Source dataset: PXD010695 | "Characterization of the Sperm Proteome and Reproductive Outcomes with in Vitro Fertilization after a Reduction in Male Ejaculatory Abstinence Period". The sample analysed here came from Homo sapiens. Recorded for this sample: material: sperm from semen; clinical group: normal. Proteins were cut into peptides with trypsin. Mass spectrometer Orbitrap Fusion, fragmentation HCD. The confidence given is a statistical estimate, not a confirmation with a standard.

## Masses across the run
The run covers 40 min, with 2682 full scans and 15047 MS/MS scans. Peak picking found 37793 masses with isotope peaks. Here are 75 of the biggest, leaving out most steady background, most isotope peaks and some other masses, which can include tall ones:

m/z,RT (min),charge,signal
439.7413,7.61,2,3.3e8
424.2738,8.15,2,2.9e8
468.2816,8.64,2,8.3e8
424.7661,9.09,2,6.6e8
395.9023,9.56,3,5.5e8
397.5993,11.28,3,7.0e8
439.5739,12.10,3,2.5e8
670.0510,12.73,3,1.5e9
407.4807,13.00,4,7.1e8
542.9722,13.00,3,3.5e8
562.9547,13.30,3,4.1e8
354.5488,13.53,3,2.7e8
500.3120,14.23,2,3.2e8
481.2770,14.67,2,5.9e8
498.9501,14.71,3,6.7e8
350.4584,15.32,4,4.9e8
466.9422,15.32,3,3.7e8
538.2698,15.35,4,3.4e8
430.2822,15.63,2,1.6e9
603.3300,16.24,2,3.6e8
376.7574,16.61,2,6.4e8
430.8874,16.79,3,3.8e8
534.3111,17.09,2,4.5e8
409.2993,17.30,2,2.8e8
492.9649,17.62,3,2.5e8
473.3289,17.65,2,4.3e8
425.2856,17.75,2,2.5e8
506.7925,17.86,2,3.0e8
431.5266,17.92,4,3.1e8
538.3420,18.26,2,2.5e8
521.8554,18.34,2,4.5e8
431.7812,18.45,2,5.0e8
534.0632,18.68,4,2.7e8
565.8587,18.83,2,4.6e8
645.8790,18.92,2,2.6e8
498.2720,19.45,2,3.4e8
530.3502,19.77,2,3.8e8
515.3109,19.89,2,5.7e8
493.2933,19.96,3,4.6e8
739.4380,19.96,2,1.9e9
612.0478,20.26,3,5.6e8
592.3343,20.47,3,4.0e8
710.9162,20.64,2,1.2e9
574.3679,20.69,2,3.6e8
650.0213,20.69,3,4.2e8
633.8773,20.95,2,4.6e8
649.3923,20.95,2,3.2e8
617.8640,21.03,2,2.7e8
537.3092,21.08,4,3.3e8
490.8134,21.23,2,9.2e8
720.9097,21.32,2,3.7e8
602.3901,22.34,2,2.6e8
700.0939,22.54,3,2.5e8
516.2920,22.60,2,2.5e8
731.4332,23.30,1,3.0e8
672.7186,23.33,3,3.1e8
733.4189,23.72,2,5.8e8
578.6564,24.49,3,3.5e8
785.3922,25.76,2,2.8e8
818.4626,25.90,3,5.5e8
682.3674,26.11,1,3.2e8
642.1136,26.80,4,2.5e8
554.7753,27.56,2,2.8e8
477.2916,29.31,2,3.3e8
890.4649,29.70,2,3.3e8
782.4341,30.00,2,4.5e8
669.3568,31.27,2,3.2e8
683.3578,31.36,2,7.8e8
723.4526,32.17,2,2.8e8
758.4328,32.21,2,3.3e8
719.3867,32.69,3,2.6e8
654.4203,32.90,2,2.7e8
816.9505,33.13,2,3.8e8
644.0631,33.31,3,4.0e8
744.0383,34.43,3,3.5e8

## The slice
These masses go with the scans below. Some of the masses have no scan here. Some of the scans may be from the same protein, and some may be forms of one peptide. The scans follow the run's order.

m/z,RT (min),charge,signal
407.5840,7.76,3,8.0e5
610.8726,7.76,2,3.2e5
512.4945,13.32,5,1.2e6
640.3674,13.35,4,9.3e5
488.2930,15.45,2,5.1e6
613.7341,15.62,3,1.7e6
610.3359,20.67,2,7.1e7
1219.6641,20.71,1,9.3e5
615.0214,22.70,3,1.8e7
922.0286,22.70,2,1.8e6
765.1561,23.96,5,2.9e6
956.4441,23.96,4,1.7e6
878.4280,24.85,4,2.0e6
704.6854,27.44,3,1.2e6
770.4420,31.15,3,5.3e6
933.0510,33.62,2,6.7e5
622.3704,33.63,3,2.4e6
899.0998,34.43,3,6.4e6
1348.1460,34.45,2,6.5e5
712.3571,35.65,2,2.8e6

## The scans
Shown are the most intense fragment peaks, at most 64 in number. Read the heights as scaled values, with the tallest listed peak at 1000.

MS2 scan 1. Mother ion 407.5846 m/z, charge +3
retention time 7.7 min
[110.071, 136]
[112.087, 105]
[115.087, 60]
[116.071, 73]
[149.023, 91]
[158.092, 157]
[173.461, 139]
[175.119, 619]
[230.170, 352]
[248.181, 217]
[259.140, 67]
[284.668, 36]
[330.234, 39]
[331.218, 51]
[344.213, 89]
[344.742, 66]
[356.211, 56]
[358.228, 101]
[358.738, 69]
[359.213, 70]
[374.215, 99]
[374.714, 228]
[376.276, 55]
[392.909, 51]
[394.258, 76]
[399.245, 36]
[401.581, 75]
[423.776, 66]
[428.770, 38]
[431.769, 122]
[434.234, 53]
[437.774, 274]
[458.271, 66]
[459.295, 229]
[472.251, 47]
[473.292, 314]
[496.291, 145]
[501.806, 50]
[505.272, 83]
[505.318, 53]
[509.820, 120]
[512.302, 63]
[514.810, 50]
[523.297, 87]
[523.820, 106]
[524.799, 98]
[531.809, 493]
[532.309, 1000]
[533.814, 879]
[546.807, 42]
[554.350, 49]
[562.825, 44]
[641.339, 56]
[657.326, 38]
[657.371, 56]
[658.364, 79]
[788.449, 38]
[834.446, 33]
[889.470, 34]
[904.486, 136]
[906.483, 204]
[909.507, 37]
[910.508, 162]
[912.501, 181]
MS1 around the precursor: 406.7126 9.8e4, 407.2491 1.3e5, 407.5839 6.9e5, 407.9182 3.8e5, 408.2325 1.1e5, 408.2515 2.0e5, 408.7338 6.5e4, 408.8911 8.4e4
Peaks accounted for:
y1	175.12
y4	434.23
y5	505.27
y6 2+	431.77
b1	359.21
b2 2+	358.74
b3 2+	394.26
b4 2+	437.77
b5 2+	473.29
b6 2+	523.82
y1-NH3	158.09
y2-NH3	259.14
b4-H2O 2+	428.77
b6-H2O 2+	514.81
a1	331.22
prec-H2O 3+	401.58
imm. R-NH3	112.09
whole tag	230.17
ID: [+229.1629]-EK[+229.1629]ASATR [firm, 99%]

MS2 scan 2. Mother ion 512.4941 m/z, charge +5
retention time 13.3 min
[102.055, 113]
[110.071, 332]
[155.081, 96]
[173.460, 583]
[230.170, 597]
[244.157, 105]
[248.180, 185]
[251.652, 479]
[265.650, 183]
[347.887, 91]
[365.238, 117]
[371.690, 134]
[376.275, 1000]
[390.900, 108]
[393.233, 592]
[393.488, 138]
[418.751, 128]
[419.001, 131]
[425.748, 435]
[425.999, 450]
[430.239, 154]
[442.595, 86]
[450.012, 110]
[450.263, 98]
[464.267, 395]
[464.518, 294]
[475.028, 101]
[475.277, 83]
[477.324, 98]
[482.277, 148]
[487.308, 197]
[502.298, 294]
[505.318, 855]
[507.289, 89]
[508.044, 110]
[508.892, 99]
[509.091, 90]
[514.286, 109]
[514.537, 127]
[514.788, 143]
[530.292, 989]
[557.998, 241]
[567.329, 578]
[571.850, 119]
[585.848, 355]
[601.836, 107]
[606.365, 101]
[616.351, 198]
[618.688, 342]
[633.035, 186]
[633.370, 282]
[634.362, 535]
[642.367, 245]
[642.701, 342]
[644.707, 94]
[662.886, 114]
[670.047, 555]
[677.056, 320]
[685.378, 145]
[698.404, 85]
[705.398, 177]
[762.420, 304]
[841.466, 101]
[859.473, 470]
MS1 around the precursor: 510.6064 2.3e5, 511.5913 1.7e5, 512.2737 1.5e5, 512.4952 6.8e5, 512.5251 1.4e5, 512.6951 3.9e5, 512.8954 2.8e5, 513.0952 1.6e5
Peaks accounted for:
y1	376.28
y2	505.32
y3	634.36
y4	705.40
y5	762.42
y6	859.47
y6 2+	430.24
y10 3+	606.37
y11 3+	644.71
y12 3+	677.06
b1	393.23
b2	530.29
b2 2+	265.65
b4 2+	371.69
b8 3+	567.33
b10 3+	618.69
b11 3+	642.37
b12 3+	685.38
y2-H2O	487.31
y2-H2O 2+	244.16
y3-H2O	616.35
y6-H2O	841.47
a1	365.24
a2	502.30
prec-H2O 5+	508.89
prec-NH3 5+	509.09
internal PG	155.08
internal NK[+229.1629]EP	698.40
imm. E	102.06
imm. H	110.07
whole tag	230.17
b11 3+ M+1	642.70
ID: [+229.1629]-YHPDK[+229.1629]NK[+229.1629]EPGAEEK[+229.1629] [firm, 99%]

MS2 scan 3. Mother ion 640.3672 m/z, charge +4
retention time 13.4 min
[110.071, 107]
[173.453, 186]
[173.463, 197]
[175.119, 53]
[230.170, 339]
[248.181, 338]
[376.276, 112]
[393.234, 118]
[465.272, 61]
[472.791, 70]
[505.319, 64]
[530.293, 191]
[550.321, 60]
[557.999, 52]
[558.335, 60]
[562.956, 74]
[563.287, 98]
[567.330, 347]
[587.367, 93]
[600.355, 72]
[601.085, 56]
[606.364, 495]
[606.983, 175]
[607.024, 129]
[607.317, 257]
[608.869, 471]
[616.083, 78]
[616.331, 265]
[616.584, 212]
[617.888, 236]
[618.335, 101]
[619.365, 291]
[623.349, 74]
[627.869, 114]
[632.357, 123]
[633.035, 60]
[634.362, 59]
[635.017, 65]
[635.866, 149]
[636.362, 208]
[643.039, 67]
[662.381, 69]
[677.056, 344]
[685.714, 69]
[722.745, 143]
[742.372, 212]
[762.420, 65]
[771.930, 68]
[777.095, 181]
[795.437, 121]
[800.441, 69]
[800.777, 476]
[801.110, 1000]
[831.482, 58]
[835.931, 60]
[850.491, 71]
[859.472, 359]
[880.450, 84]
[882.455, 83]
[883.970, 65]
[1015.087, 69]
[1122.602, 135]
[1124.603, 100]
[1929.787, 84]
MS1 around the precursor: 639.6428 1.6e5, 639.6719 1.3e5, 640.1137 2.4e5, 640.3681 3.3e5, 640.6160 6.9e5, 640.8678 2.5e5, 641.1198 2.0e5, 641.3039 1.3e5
The same neutral mass as scan 2, at another charge and at about the same time. Shared peaks include scan 2's b8 3+, y1, y2, y3, y5, y6, y10 3+ and y12 3+.
Peaks accounted for:
y1	376.28
y2	505.32
y3	634.36
y5	762.42
y6	859.47
y10 3+	606.36
y12 2+	1015.09
y12 3+	677.06
y13 3+	722.75
b1	393.23
b2	530.29
b4	742.37
b5 2+	550.32
b8 2+	850.49
b8 3+	567.33
prec-H2O 4+	635.87
imm. H	110.07
whole tag	230.17
ID: [+229.1629]-YHPDK[+229.1629]NK[+229.1629]EPGAEEK[+229.1629] [firm, 99%]

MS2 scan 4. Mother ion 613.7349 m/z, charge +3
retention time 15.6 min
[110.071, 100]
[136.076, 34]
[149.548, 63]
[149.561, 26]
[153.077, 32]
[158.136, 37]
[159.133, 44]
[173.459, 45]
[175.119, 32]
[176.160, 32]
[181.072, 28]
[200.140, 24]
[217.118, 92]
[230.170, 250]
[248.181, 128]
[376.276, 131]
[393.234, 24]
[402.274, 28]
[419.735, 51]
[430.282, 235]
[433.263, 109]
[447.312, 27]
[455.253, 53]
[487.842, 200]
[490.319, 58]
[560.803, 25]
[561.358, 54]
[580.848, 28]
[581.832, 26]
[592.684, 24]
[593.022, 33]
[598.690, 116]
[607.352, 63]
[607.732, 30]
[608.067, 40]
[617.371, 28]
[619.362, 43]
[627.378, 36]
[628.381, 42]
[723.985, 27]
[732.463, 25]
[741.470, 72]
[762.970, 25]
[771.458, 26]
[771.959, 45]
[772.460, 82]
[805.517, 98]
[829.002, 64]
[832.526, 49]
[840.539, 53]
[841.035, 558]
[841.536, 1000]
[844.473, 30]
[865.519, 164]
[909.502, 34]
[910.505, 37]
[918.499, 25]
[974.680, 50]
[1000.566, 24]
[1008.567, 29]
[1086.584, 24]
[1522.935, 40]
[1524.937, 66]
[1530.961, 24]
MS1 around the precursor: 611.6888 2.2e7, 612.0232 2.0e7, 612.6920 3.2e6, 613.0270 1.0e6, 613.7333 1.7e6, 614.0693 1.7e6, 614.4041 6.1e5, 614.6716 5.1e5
Peaks accounted for:
y1	376.28
y4	974.68
y4 2+	487.84
y6 2+	723.99
b1	393.23
b3	865.52
b3 2+	433.26
b6 2+	732.46
prec-H2O 3+	607.73
imm. Y	136.08
whole tag	230.17
prec-H2O 3+ M+1	608.07
ID: [+229.1629]-YK[+229.1629]DQIK[+229.1629]K[+229.1629] [fair, 75%]

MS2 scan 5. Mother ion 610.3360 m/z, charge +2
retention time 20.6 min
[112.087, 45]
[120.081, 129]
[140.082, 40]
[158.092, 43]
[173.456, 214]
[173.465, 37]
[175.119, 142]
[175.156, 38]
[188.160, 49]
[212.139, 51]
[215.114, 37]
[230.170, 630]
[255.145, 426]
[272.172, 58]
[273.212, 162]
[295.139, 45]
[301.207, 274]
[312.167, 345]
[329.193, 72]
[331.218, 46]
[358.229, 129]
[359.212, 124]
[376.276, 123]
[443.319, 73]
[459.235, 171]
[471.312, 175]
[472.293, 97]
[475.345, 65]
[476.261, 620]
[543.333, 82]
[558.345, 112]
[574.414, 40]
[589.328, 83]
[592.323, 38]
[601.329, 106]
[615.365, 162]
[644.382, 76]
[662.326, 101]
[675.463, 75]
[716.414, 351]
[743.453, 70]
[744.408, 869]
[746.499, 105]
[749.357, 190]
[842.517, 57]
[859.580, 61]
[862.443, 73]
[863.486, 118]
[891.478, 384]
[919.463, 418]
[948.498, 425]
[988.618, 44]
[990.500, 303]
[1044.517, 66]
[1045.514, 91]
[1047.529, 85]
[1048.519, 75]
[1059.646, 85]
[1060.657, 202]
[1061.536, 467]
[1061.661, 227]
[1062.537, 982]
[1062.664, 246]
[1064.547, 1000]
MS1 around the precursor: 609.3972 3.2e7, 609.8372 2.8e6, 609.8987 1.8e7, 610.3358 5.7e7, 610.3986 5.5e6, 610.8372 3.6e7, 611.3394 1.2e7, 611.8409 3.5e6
Peaks accounted for:
y1	175.12
y2	272.17
y3	329.19
y4	476.26
y6	662.33
y7	749.36
y8	862.44
y9	919.46
b1	301.21
b2	358.23
b3	471.31
b4	558.35
b5	615.37
b6	744.41
b7	891.48
b8	948.50
y1-NH3	158.09
y2-NH3	255.15
y3-NH3	312.17
y4-NH3	459.24
a1	273.21
a3	443.32
a6	716.41
a7	863.49
prec-H2O 2+	601.33
imm. R-NH3	112.09
imm. F	120.08
whole tag	230.17
ID: [+229.1629]-AGLSGEFGPR [firm, 99%]

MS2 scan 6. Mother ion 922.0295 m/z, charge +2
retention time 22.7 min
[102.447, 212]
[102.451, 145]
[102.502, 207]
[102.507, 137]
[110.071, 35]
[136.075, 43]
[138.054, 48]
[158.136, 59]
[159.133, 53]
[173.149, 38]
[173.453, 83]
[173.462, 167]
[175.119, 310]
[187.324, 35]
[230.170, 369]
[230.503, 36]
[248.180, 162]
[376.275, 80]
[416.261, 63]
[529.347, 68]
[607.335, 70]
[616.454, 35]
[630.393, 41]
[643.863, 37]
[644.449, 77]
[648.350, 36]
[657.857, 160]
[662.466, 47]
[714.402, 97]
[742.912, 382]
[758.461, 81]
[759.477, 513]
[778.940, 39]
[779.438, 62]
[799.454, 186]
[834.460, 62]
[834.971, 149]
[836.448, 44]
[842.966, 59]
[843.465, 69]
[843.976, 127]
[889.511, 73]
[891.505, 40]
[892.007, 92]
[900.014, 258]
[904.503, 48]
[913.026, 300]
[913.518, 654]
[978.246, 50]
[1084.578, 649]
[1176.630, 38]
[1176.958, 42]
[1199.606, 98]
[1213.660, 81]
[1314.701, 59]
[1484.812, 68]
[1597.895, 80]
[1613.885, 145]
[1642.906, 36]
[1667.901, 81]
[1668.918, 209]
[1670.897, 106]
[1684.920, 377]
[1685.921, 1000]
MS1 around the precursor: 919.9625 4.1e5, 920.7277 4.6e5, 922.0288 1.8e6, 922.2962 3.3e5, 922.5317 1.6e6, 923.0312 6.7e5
Peaks accounted for:
y1	175.12
y4	416.26
y5	529.35
y6	630.39
y9	1084.58
y10	1199.61
y11 2+	778.94
b2	644.45
b3	759.48
b6	1213.66
b6 2+	607.34
b7	1314.70
b7 2+	657.86
b8 2+	714.40
b9	1484.81
b9 2+	742.91
b10	1597.90
b10 2+	799.45
b11 2+	834.97
a2	616.45
prec-H2O 2+	913.03
prec-NH3 2+	913.52
imm. Y	136.08
whole tag	230.17
y11 2+ M+1	779.44
ID: [+229.1629]-GK[+229.1629]DYYQTLGLAR [firm, 99%]

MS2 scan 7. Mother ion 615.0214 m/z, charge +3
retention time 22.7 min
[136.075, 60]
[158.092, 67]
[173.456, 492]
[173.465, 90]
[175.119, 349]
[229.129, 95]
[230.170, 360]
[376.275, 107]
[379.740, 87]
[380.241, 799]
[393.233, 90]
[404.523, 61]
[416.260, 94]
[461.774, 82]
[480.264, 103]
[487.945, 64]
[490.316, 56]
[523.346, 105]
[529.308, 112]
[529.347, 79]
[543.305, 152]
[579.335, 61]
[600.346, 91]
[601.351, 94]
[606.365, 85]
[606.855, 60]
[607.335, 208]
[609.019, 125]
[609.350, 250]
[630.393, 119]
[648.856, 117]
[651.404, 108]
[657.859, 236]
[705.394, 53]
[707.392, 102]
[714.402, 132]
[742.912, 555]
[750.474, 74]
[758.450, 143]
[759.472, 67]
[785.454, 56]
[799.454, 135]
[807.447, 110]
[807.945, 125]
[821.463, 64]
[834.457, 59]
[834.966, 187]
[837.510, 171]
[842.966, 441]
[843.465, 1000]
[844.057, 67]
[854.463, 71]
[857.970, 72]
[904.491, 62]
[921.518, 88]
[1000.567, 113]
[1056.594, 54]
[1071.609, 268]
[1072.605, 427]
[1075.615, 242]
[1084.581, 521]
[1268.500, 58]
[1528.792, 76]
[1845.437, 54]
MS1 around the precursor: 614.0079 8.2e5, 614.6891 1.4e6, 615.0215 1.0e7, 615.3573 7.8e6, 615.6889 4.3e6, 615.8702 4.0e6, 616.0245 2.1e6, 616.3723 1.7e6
Same neutral mass as scan 6, in a different charge state and at about the same time. Shared peaks include that scan's b9 2+, b10 2+, b11 2+, y1, y4, y5, y6 and y9.
Peaks accounted for:
y1	175.12
y4	416.26
y5	529.35
y6	630.39
y7	758.45
y8	921.52
y9	1084.58
b3	759.47
b3 2+	380.24
b4 2+	461.77
b5 2+	543.31
b6 2+	607.34
b7 2+	657.86
b8 2+	714.40
b9 2+	742.91
b10 2+	799.45
b11 2+	834.97
y1-NH3	158.09
y2-NH3	229.13
y8-NH3	904.49
b7-H2O 2+	648.86
b8-H2O 2+	705.39
prec-H2O 3+	609.02
prec-NH3 3+	609.35
imm. Y	136.08
whole tag	230.17
ID: [+229.1629]-GK[+229.1629]DYYQTLGLAR [firm, 99%]

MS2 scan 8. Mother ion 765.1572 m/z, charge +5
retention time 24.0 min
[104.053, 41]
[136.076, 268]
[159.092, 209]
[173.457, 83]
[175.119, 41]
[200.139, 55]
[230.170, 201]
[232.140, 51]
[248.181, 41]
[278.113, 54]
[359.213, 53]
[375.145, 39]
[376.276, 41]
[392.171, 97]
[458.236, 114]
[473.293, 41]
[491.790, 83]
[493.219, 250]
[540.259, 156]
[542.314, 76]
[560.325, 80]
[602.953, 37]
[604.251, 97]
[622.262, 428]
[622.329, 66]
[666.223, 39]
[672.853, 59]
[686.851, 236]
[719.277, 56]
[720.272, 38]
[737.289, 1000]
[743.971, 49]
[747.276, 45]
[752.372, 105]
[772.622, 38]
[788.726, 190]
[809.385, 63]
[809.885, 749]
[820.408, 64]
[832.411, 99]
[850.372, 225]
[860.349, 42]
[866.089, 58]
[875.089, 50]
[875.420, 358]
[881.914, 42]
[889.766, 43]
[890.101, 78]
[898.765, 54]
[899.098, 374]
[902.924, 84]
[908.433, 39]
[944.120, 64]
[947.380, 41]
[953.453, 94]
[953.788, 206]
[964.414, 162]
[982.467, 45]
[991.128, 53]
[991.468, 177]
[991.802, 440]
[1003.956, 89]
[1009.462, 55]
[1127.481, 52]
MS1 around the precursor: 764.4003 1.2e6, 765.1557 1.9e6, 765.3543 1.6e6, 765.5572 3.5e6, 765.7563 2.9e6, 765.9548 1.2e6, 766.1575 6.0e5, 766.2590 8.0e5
Peaks accounted for:
y1	175.12
y2	232.14
y3	392.17
y4	493.22
y5	622.26
y6	737.29
y7	850.37
y8	964.41
y9	1127.48
y13 2+	908.43
y15 2+	1009.46
b1	359.21
b4 2+	491.79
b5 2+	542.31
b6 2+	622.33
b7 2+	686.85
b7 3+	458.24
b8 2+	752.37
b9 2+	809.89
b9 3+	540.26
b10 2+	902.92
b12 2+	1003.96
b13 3+	788.73
b14 3+	832.41
b15 3+	875.42
b16 3+	899.10
b17 3+	953.45
b18 3+	991.47
y3-NH3	375.15
y5-H2O	604.25
y6-H2O	719.28
internal YN	278.11
internal DK[+229.1629]	473.29
internal SDK[+229.1629]	560.33
imm. M	104.05
imm. Y	136.08
imm. W	159.09
whole tag	230.17
b17 3+ M+1	953.79
b18 3+ M+1	991.80
ID: [+229.1629]-EHK[+229.1629]ETC[+57.0215]EMDWSDK[+229.1629]MEAYNIDETC[+57.0215]GR [firm, 99%]

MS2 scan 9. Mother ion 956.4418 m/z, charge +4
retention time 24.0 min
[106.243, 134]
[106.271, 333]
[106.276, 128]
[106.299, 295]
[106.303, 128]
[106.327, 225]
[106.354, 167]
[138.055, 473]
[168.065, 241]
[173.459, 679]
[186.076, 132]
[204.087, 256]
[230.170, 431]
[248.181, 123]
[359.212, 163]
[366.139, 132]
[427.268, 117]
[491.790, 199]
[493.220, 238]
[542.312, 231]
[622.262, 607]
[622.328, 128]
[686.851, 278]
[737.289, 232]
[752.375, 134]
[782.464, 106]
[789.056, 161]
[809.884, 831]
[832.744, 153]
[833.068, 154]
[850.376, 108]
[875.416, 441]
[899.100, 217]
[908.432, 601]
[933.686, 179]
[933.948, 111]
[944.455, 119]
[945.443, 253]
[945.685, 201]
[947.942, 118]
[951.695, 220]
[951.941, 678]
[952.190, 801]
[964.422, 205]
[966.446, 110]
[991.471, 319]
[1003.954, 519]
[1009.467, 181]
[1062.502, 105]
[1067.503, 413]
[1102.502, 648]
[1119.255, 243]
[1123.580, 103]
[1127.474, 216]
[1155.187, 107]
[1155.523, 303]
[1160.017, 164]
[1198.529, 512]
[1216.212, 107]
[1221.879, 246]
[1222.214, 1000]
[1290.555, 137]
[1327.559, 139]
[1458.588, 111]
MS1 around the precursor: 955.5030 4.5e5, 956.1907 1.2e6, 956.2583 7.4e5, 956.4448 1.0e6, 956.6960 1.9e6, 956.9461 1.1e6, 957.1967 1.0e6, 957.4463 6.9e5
Peaks accounted for:
y4	493.22
y5	622.26
y6	737.29
y7	850.38
y8	964.42
y9	1127.47
y11	1327.56
y12	1458.59
y13 2+	908.43
y15 2+	1009.47
y16 2+	1102.50
y17 2+	1160.02
y24 3+	1155.19
b1	359.21
b3 2+	427.27
b4 2+	491.79
b5 2+	542.31
b6 2+	622.33
b7 2+	686.85
b8 2+	752.38
b9 2+	809.88
b12 2+	1003.95
b15 3+	875.42
b16 3+	899.10
b18 3+	991.47
b20 3+	1067.50
prec-H2O 4+	951.70
prec-NH3 4+	951.94
whole tag	230.17
prec-NH3 4+ M+1	952.19
y24 3+ M+1	1155.52
ID: [+229.1629]-EHK[+229.1629]ETC[+57.0215]EMDWSDK[+229.1629]MEAYNIDETC[+57.0215]GR via the M+1 peak [firm, 99%]

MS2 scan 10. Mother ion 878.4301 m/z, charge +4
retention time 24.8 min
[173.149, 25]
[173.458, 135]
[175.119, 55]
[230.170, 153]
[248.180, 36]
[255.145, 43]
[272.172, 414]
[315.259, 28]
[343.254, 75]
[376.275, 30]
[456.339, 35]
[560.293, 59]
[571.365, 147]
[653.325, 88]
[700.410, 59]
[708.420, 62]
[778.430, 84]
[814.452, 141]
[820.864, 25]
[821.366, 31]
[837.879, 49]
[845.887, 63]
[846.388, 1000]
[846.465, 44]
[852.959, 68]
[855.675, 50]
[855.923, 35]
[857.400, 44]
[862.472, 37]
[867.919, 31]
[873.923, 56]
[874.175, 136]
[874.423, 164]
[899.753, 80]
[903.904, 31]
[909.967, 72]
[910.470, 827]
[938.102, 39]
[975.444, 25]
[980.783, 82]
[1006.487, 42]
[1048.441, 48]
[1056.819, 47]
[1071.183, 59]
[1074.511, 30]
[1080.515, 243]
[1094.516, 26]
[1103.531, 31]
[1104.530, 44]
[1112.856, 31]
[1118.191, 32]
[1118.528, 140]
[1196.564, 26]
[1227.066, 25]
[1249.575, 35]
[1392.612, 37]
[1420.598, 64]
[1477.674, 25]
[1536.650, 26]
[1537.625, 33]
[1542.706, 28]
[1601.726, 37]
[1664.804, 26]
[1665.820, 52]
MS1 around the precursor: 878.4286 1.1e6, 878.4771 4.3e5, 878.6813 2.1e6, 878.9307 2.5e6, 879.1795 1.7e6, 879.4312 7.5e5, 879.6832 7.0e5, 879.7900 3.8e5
Peaks accounted for: none made
ID: no confident match

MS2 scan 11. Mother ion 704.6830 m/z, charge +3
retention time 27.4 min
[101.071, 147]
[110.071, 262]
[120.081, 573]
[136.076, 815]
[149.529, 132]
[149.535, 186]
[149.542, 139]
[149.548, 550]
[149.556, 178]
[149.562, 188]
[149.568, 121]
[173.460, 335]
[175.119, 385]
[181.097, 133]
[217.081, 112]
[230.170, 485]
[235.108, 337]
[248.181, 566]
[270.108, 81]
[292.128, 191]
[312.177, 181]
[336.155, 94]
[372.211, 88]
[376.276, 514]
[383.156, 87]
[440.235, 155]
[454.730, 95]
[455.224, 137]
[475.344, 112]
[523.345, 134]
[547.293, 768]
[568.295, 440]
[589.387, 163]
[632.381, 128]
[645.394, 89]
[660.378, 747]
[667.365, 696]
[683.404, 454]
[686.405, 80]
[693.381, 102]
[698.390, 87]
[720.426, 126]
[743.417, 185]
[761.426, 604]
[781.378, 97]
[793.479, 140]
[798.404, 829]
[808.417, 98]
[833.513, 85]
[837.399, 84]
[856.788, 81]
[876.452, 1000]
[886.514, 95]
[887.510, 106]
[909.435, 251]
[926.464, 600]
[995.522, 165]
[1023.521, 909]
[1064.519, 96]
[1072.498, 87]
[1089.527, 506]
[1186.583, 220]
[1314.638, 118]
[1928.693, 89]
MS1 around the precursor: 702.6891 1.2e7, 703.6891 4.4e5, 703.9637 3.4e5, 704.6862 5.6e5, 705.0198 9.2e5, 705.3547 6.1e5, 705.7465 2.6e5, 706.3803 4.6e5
Peaks accounted for:
y1	175.12
y2	312.18
y3	440.24
y4	568.30
y5	667.37
y6	798.40
y7	926.46
y8	1089.53
b3	547.29
b4	660.38
b5	761.43
b6	876.45
b7	1023.52
b8	1186.58
b9	1314.64
y6-NH3	781.38
y7-NH3	909.44
y7-NH3 2+	455.22
y8-NH3	1072.50
b5-H2O	743.42
a4	632.38
a7	995.52
internal TN[+0.9840]	217.08
internal YQ	292.13
imm. Q	101.07
imm. H	110.07
imm. F	120.08
imm. Y	136.08
whole tag	230.17
ID: [+229.1629]-STELTN[+0.9840]FYQMVQQHR [firm, 99%]

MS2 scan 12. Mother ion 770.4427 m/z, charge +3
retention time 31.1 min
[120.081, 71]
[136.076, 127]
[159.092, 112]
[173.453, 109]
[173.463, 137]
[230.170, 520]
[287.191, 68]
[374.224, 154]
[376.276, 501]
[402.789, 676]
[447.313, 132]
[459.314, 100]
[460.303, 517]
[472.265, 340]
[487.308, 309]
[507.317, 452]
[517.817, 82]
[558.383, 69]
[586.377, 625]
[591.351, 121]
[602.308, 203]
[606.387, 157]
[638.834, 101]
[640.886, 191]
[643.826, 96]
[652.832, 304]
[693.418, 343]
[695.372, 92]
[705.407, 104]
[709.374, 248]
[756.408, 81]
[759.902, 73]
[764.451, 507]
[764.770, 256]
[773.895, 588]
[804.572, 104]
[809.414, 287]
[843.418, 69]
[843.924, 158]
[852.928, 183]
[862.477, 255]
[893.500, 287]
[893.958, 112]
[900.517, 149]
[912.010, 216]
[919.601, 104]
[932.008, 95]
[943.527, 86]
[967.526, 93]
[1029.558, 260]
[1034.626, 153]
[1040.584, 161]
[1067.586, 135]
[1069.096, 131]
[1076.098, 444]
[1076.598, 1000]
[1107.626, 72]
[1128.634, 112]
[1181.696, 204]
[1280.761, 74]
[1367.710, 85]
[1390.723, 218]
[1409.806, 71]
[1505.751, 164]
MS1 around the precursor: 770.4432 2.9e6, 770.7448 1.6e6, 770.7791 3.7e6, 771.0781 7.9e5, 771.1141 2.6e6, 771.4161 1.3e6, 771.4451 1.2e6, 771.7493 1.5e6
Peaks accounted for:
y1	376.28
y2	447.31
y3	804.57
y3 2+	402.79
y4	919.60
y4 2+	460.30
y5	1034.63
y5 2+	517.82
y6	1181.70
y6 2+	591.35
y7	1280.76
y7 2+	640.89
y8	1409.81
y8 2+	705.41
y10 2+	862.48
y11 2+	912.01
b1	287.19
b2	374.22
b3	487.31
b4	586.38
b6	900.52
b7	1029.56
b8	1128.63
b10	1390.72
b11	1505.75
b12 2+	932.01
b13 2+	967.53
a3	459.31
a4	558.38
prec-NH3 3+	764.77
imm. F	120.08
imm. W	159.09
whole tag	230.17
ID: [+229.1629]-GSIVWQEVFDDK[+229.1629]AK[+229.1629] [firm, 99%]
Likely co-fragmented peptide: [+229.1629]-TIRPMDMETIEASVMK[+229.1629], charge 3, m/z 770.75; its peaks: y2 507.32, y3 606.39, y4 693.42, y5 764.45, y6 893.50, b6 943.53, y8 1107.63, y10 1367.71

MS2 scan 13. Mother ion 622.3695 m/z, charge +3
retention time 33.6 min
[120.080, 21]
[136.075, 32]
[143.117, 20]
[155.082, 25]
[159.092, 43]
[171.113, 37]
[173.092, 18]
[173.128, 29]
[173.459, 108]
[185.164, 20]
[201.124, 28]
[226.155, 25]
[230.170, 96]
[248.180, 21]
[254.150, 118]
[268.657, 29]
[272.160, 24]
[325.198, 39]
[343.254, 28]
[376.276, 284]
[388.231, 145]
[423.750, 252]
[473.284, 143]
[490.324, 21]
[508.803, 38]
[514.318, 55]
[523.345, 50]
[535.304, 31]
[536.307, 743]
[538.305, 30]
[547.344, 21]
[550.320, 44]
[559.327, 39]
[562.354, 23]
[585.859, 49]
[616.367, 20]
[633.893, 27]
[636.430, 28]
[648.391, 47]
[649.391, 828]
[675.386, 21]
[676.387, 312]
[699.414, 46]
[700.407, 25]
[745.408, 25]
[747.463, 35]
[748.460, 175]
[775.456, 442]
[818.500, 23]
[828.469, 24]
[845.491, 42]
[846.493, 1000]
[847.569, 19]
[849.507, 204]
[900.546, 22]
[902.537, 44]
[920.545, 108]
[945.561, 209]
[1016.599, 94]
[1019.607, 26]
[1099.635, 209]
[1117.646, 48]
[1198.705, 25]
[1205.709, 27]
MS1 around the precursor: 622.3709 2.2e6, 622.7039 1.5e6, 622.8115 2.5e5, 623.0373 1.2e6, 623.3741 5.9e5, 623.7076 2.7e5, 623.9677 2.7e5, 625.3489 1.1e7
Peaks accounted for:
y1	376.28
y2	536.31
y2 2+	268.66
y3	649.39
y3 2+	325.20
y4	748.46
y5	849.51
y6	920.55
y7	1019.61
b1	343.25
b2	490.32
b3	547.34
b4	676.39
b5	775.46
b6	846.49
b7	945.56
b8	1016.60
b9	1117.65
y6-H2O	902.54
b9-H2O	1099.64
b10-H2O	1198.71
a4	648.39
a5	747.46
a6	818.50
prec-H2O 3+	616.37
internal VA-CO	143.12
internal AT-H2O	155.08
internal VA	171.11
internal AT	173.09
internal TV-CO	173.13
internal TV	201.12
internal VAT-H2O	254.15
internal VAT	272.16
imm. F	120.08
whole tag	230.17
ID: [+229.1629]-IFGEVAVATVIC[+57.0215]K[+229.1629] [firm, 99%]

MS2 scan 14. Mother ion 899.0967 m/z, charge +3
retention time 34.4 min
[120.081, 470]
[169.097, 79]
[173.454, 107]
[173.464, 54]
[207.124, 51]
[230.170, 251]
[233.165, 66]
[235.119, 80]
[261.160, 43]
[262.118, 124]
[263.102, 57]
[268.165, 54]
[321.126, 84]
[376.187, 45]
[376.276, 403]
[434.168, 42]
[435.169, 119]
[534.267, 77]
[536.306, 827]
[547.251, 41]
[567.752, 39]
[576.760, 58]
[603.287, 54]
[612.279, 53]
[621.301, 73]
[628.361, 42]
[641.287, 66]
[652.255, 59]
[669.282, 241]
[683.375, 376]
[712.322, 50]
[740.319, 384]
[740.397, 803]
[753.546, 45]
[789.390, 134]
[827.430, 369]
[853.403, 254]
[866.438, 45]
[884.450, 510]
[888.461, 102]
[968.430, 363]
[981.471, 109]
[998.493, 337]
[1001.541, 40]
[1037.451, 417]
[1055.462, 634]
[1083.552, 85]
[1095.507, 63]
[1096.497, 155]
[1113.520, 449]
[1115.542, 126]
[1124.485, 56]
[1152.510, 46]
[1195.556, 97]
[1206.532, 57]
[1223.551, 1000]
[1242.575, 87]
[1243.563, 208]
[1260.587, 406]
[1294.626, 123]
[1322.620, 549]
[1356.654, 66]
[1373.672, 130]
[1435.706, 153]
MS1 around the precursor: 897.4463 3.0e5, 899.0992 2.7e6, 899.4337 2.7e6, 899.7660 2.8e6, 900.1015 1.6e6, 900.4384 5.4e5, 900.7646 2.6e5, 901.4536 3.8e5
Peaks accounted for:
y1	376.28
y2	536.31
y3	683.38
y4	740.40
y5	827.43
y6	884.45
y7	998.49
y8	1113.52
y9	1260.59
y10	1373.67
b2	321.13
b3	435.17
b5	669.28
b6	740.32
b7	853.40
b8	968.43
b9	1055.46
b10	1152.51
b10 2+	576.76
b11	1223.55
b11 2+	612.28
b12	1322.62
b13	1435.71
y6-H2O	866.44
y7-NH3	981.47
y8-H2O	1095.51
y8-NH3	1096.50
y9-H2O	1242.58
y9-NH3	1243.56
y10-NH3	1356.65
b5-NH3	652.26
b9-H2O	1037.45
b10-H2O 2+	567.75
b11-NH3	1206.53
a5	641.29
a6	712.32
a11	1195.56
a12	1294.63
internal PA	169.10
internal PH-CO	207.12
internal IF-CO	233.17
internal PH	235.12
internal IF	261.16
internal FN	262.12
internal FD	263.10
internal PAV	268.17
internal IFD	376.19
internal FDNG	434.17
internal PHALD	534.27
internal PHALDS	621.30
imm. F	120.08
whole tag	230.17
ID: [+42.0106]-MFNPHALDSPAVIFDNGSGFC[+57.0215]K[+229.1629] [firm, 99%]

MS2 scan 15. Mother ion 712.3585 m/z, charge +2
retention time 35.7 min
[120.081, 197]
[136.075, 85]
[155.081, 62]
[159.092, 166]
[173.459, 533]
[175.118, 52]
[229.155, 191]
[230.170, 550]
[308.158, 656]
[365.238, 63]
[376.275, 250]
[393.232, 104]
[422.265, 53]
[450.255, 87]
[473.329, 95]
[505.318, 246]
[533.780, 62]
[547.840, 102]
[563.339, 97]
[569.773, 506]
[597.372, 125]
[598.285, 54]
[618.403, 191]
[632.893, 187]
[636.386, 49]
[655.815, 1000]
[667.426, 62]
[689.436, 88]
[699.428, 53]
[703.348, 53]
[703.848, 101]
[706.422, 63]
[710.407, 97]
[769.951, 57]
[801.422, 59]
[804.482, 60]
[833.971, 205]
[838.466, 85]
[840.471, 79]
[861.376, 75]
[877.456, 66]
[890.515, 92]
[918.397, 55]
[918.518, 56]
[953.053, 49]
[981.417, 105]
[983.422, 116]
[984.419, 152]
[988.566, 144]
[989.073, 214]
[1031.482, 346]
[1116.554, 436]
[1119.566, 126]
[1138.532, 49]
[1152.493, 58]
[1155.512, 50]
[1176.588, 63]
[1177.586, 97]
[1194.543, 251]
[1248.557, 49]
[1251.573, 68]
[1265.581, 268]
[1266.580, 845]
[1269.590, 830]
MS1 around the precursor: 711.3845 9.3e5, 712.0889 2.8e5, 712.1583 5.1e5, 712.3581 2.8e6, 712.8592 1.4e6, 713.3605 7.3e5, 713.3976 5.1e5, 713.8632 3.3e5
Peaks accounted for:
y2	229.16
y7	861.38
y9	1031.48
b1	393.23
b2	450.26
b3	563.34
b4	710.41
b5	838.47
b7	1138.53
a1	365.24
prec-H2O 2+	703.35
prec-NH3 2+	703.85
imm. F	120.08
imm. Y	136.08
whole tag	230.17
ID: [+229.1629]-YGIFQYDGPL plus a sodium ion in place of a proton (+21.982 Da), site not determined [tentative, 40%]

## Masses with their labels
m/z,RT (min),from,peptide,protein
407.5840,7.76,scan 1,[+229.1629]-EK[+229.1629]ASATR,ARMT1
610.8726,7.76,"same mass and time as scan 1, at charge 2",[+229.1629]-EK[+229.1629]ASATR,ARMT1
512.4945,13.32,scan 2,[+229.1629]-YHPDK[+229.1629]NK[+229.1629]EPGAEEK[+229.1629],DNAJB1
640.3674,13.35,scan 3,[+229.1629]-YHPDK[+229.1629]NK[+229.1629]EPGAEEK[+229.1629],DNAJB1
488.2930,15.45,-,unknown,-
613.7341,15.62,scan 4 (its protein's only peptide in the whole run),[+229.1629]-YK[+229.1629]DQIK[+229.1629]K[+229.1629] (uncertain),"CHMP5, if the peptide is right (rests on one peptide)"
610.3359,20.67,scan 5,[+229.1629]-AGLSGEFGPR,ACTRT2
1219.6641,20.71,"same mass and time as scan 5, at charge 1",[+229.1629]-AGLSGEFGPR,ACTRT2
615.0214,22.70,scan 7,[+229.1629]-GK[+229.1629]DYYQTLGLAR,DNAJB1
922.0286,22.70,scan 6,[+229.1629]-GK[+229.1629]DYYQTLGLAR,DNAJB1
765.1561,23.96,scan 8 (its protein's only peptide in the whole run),[+229.1629]-EHK[+229.1629]ETC[+57.0215]EMDWSDK[+229.1629]MEAYNIDETC[+57.0215]GR,TEKT4 (rests on one peptide)
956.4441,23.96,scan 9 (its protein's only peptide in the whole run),[+229.1629]-EHK[+229.1629]ETC[+57.0215]EMDWSDK[+229.1629]MEAYNIDETC[+57.0215]GR via the M+1 peak,TEKT4 (rests on one peptide)
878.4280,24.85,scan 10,unknown,-
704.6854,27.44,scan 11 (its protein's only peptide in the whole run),[+229.1629]-STELTN[+0.9840]FYQMVQQHR,CIMIP2C (rests on one peptide)
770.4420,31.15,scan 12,[+229.1629]-GSIVWQEVFDDK[+229.1629]AK[+229.1629],HEXB
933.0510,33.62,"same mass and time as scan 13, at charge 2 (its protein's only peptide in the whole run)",[+229.1629]-IFGEVAVATVIC[+57.0215]K[+229.1629],PRSS37 (rests on one peptide)
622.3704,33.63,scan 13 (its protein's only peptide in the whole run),[+229.1629]-IFGEVAVATVIC[+57.0215]K[+229.1629],PRSS37 (rests on one peptide)
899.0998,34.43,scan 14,[+42.0106]-MFNPHALDSPAVIFDNGSGFC[+57.0215]K[+229.1629],ACTRT2
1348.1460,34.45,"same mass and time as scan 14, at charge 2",[+42.0106]-MFNPHALDSPAVIFDNGSGFC[+57.0215]K[+229.1629],ACTRT2
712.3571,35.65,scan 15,"[+229.1629]-YGIFQYDGPL, carrying a sodium ion in place of a proton (+21.982 Da) at an undetermined site (only a guess)","ARMT1, if the peptide is right"

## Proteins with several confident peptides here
- Scans 2, 3, 6 and 7: 2 peptides of DnaJ homolog subfamily B member 1 (DNAJB1, P25685). These scans cover residues 2-13 and 31-44 of its 340 residues.
- Scans 5 and 14: 2 peptides of Actin-related protein T2 (ACTRT2, Q8TDY3). These scans cover residues 1-32 of its 377 residues.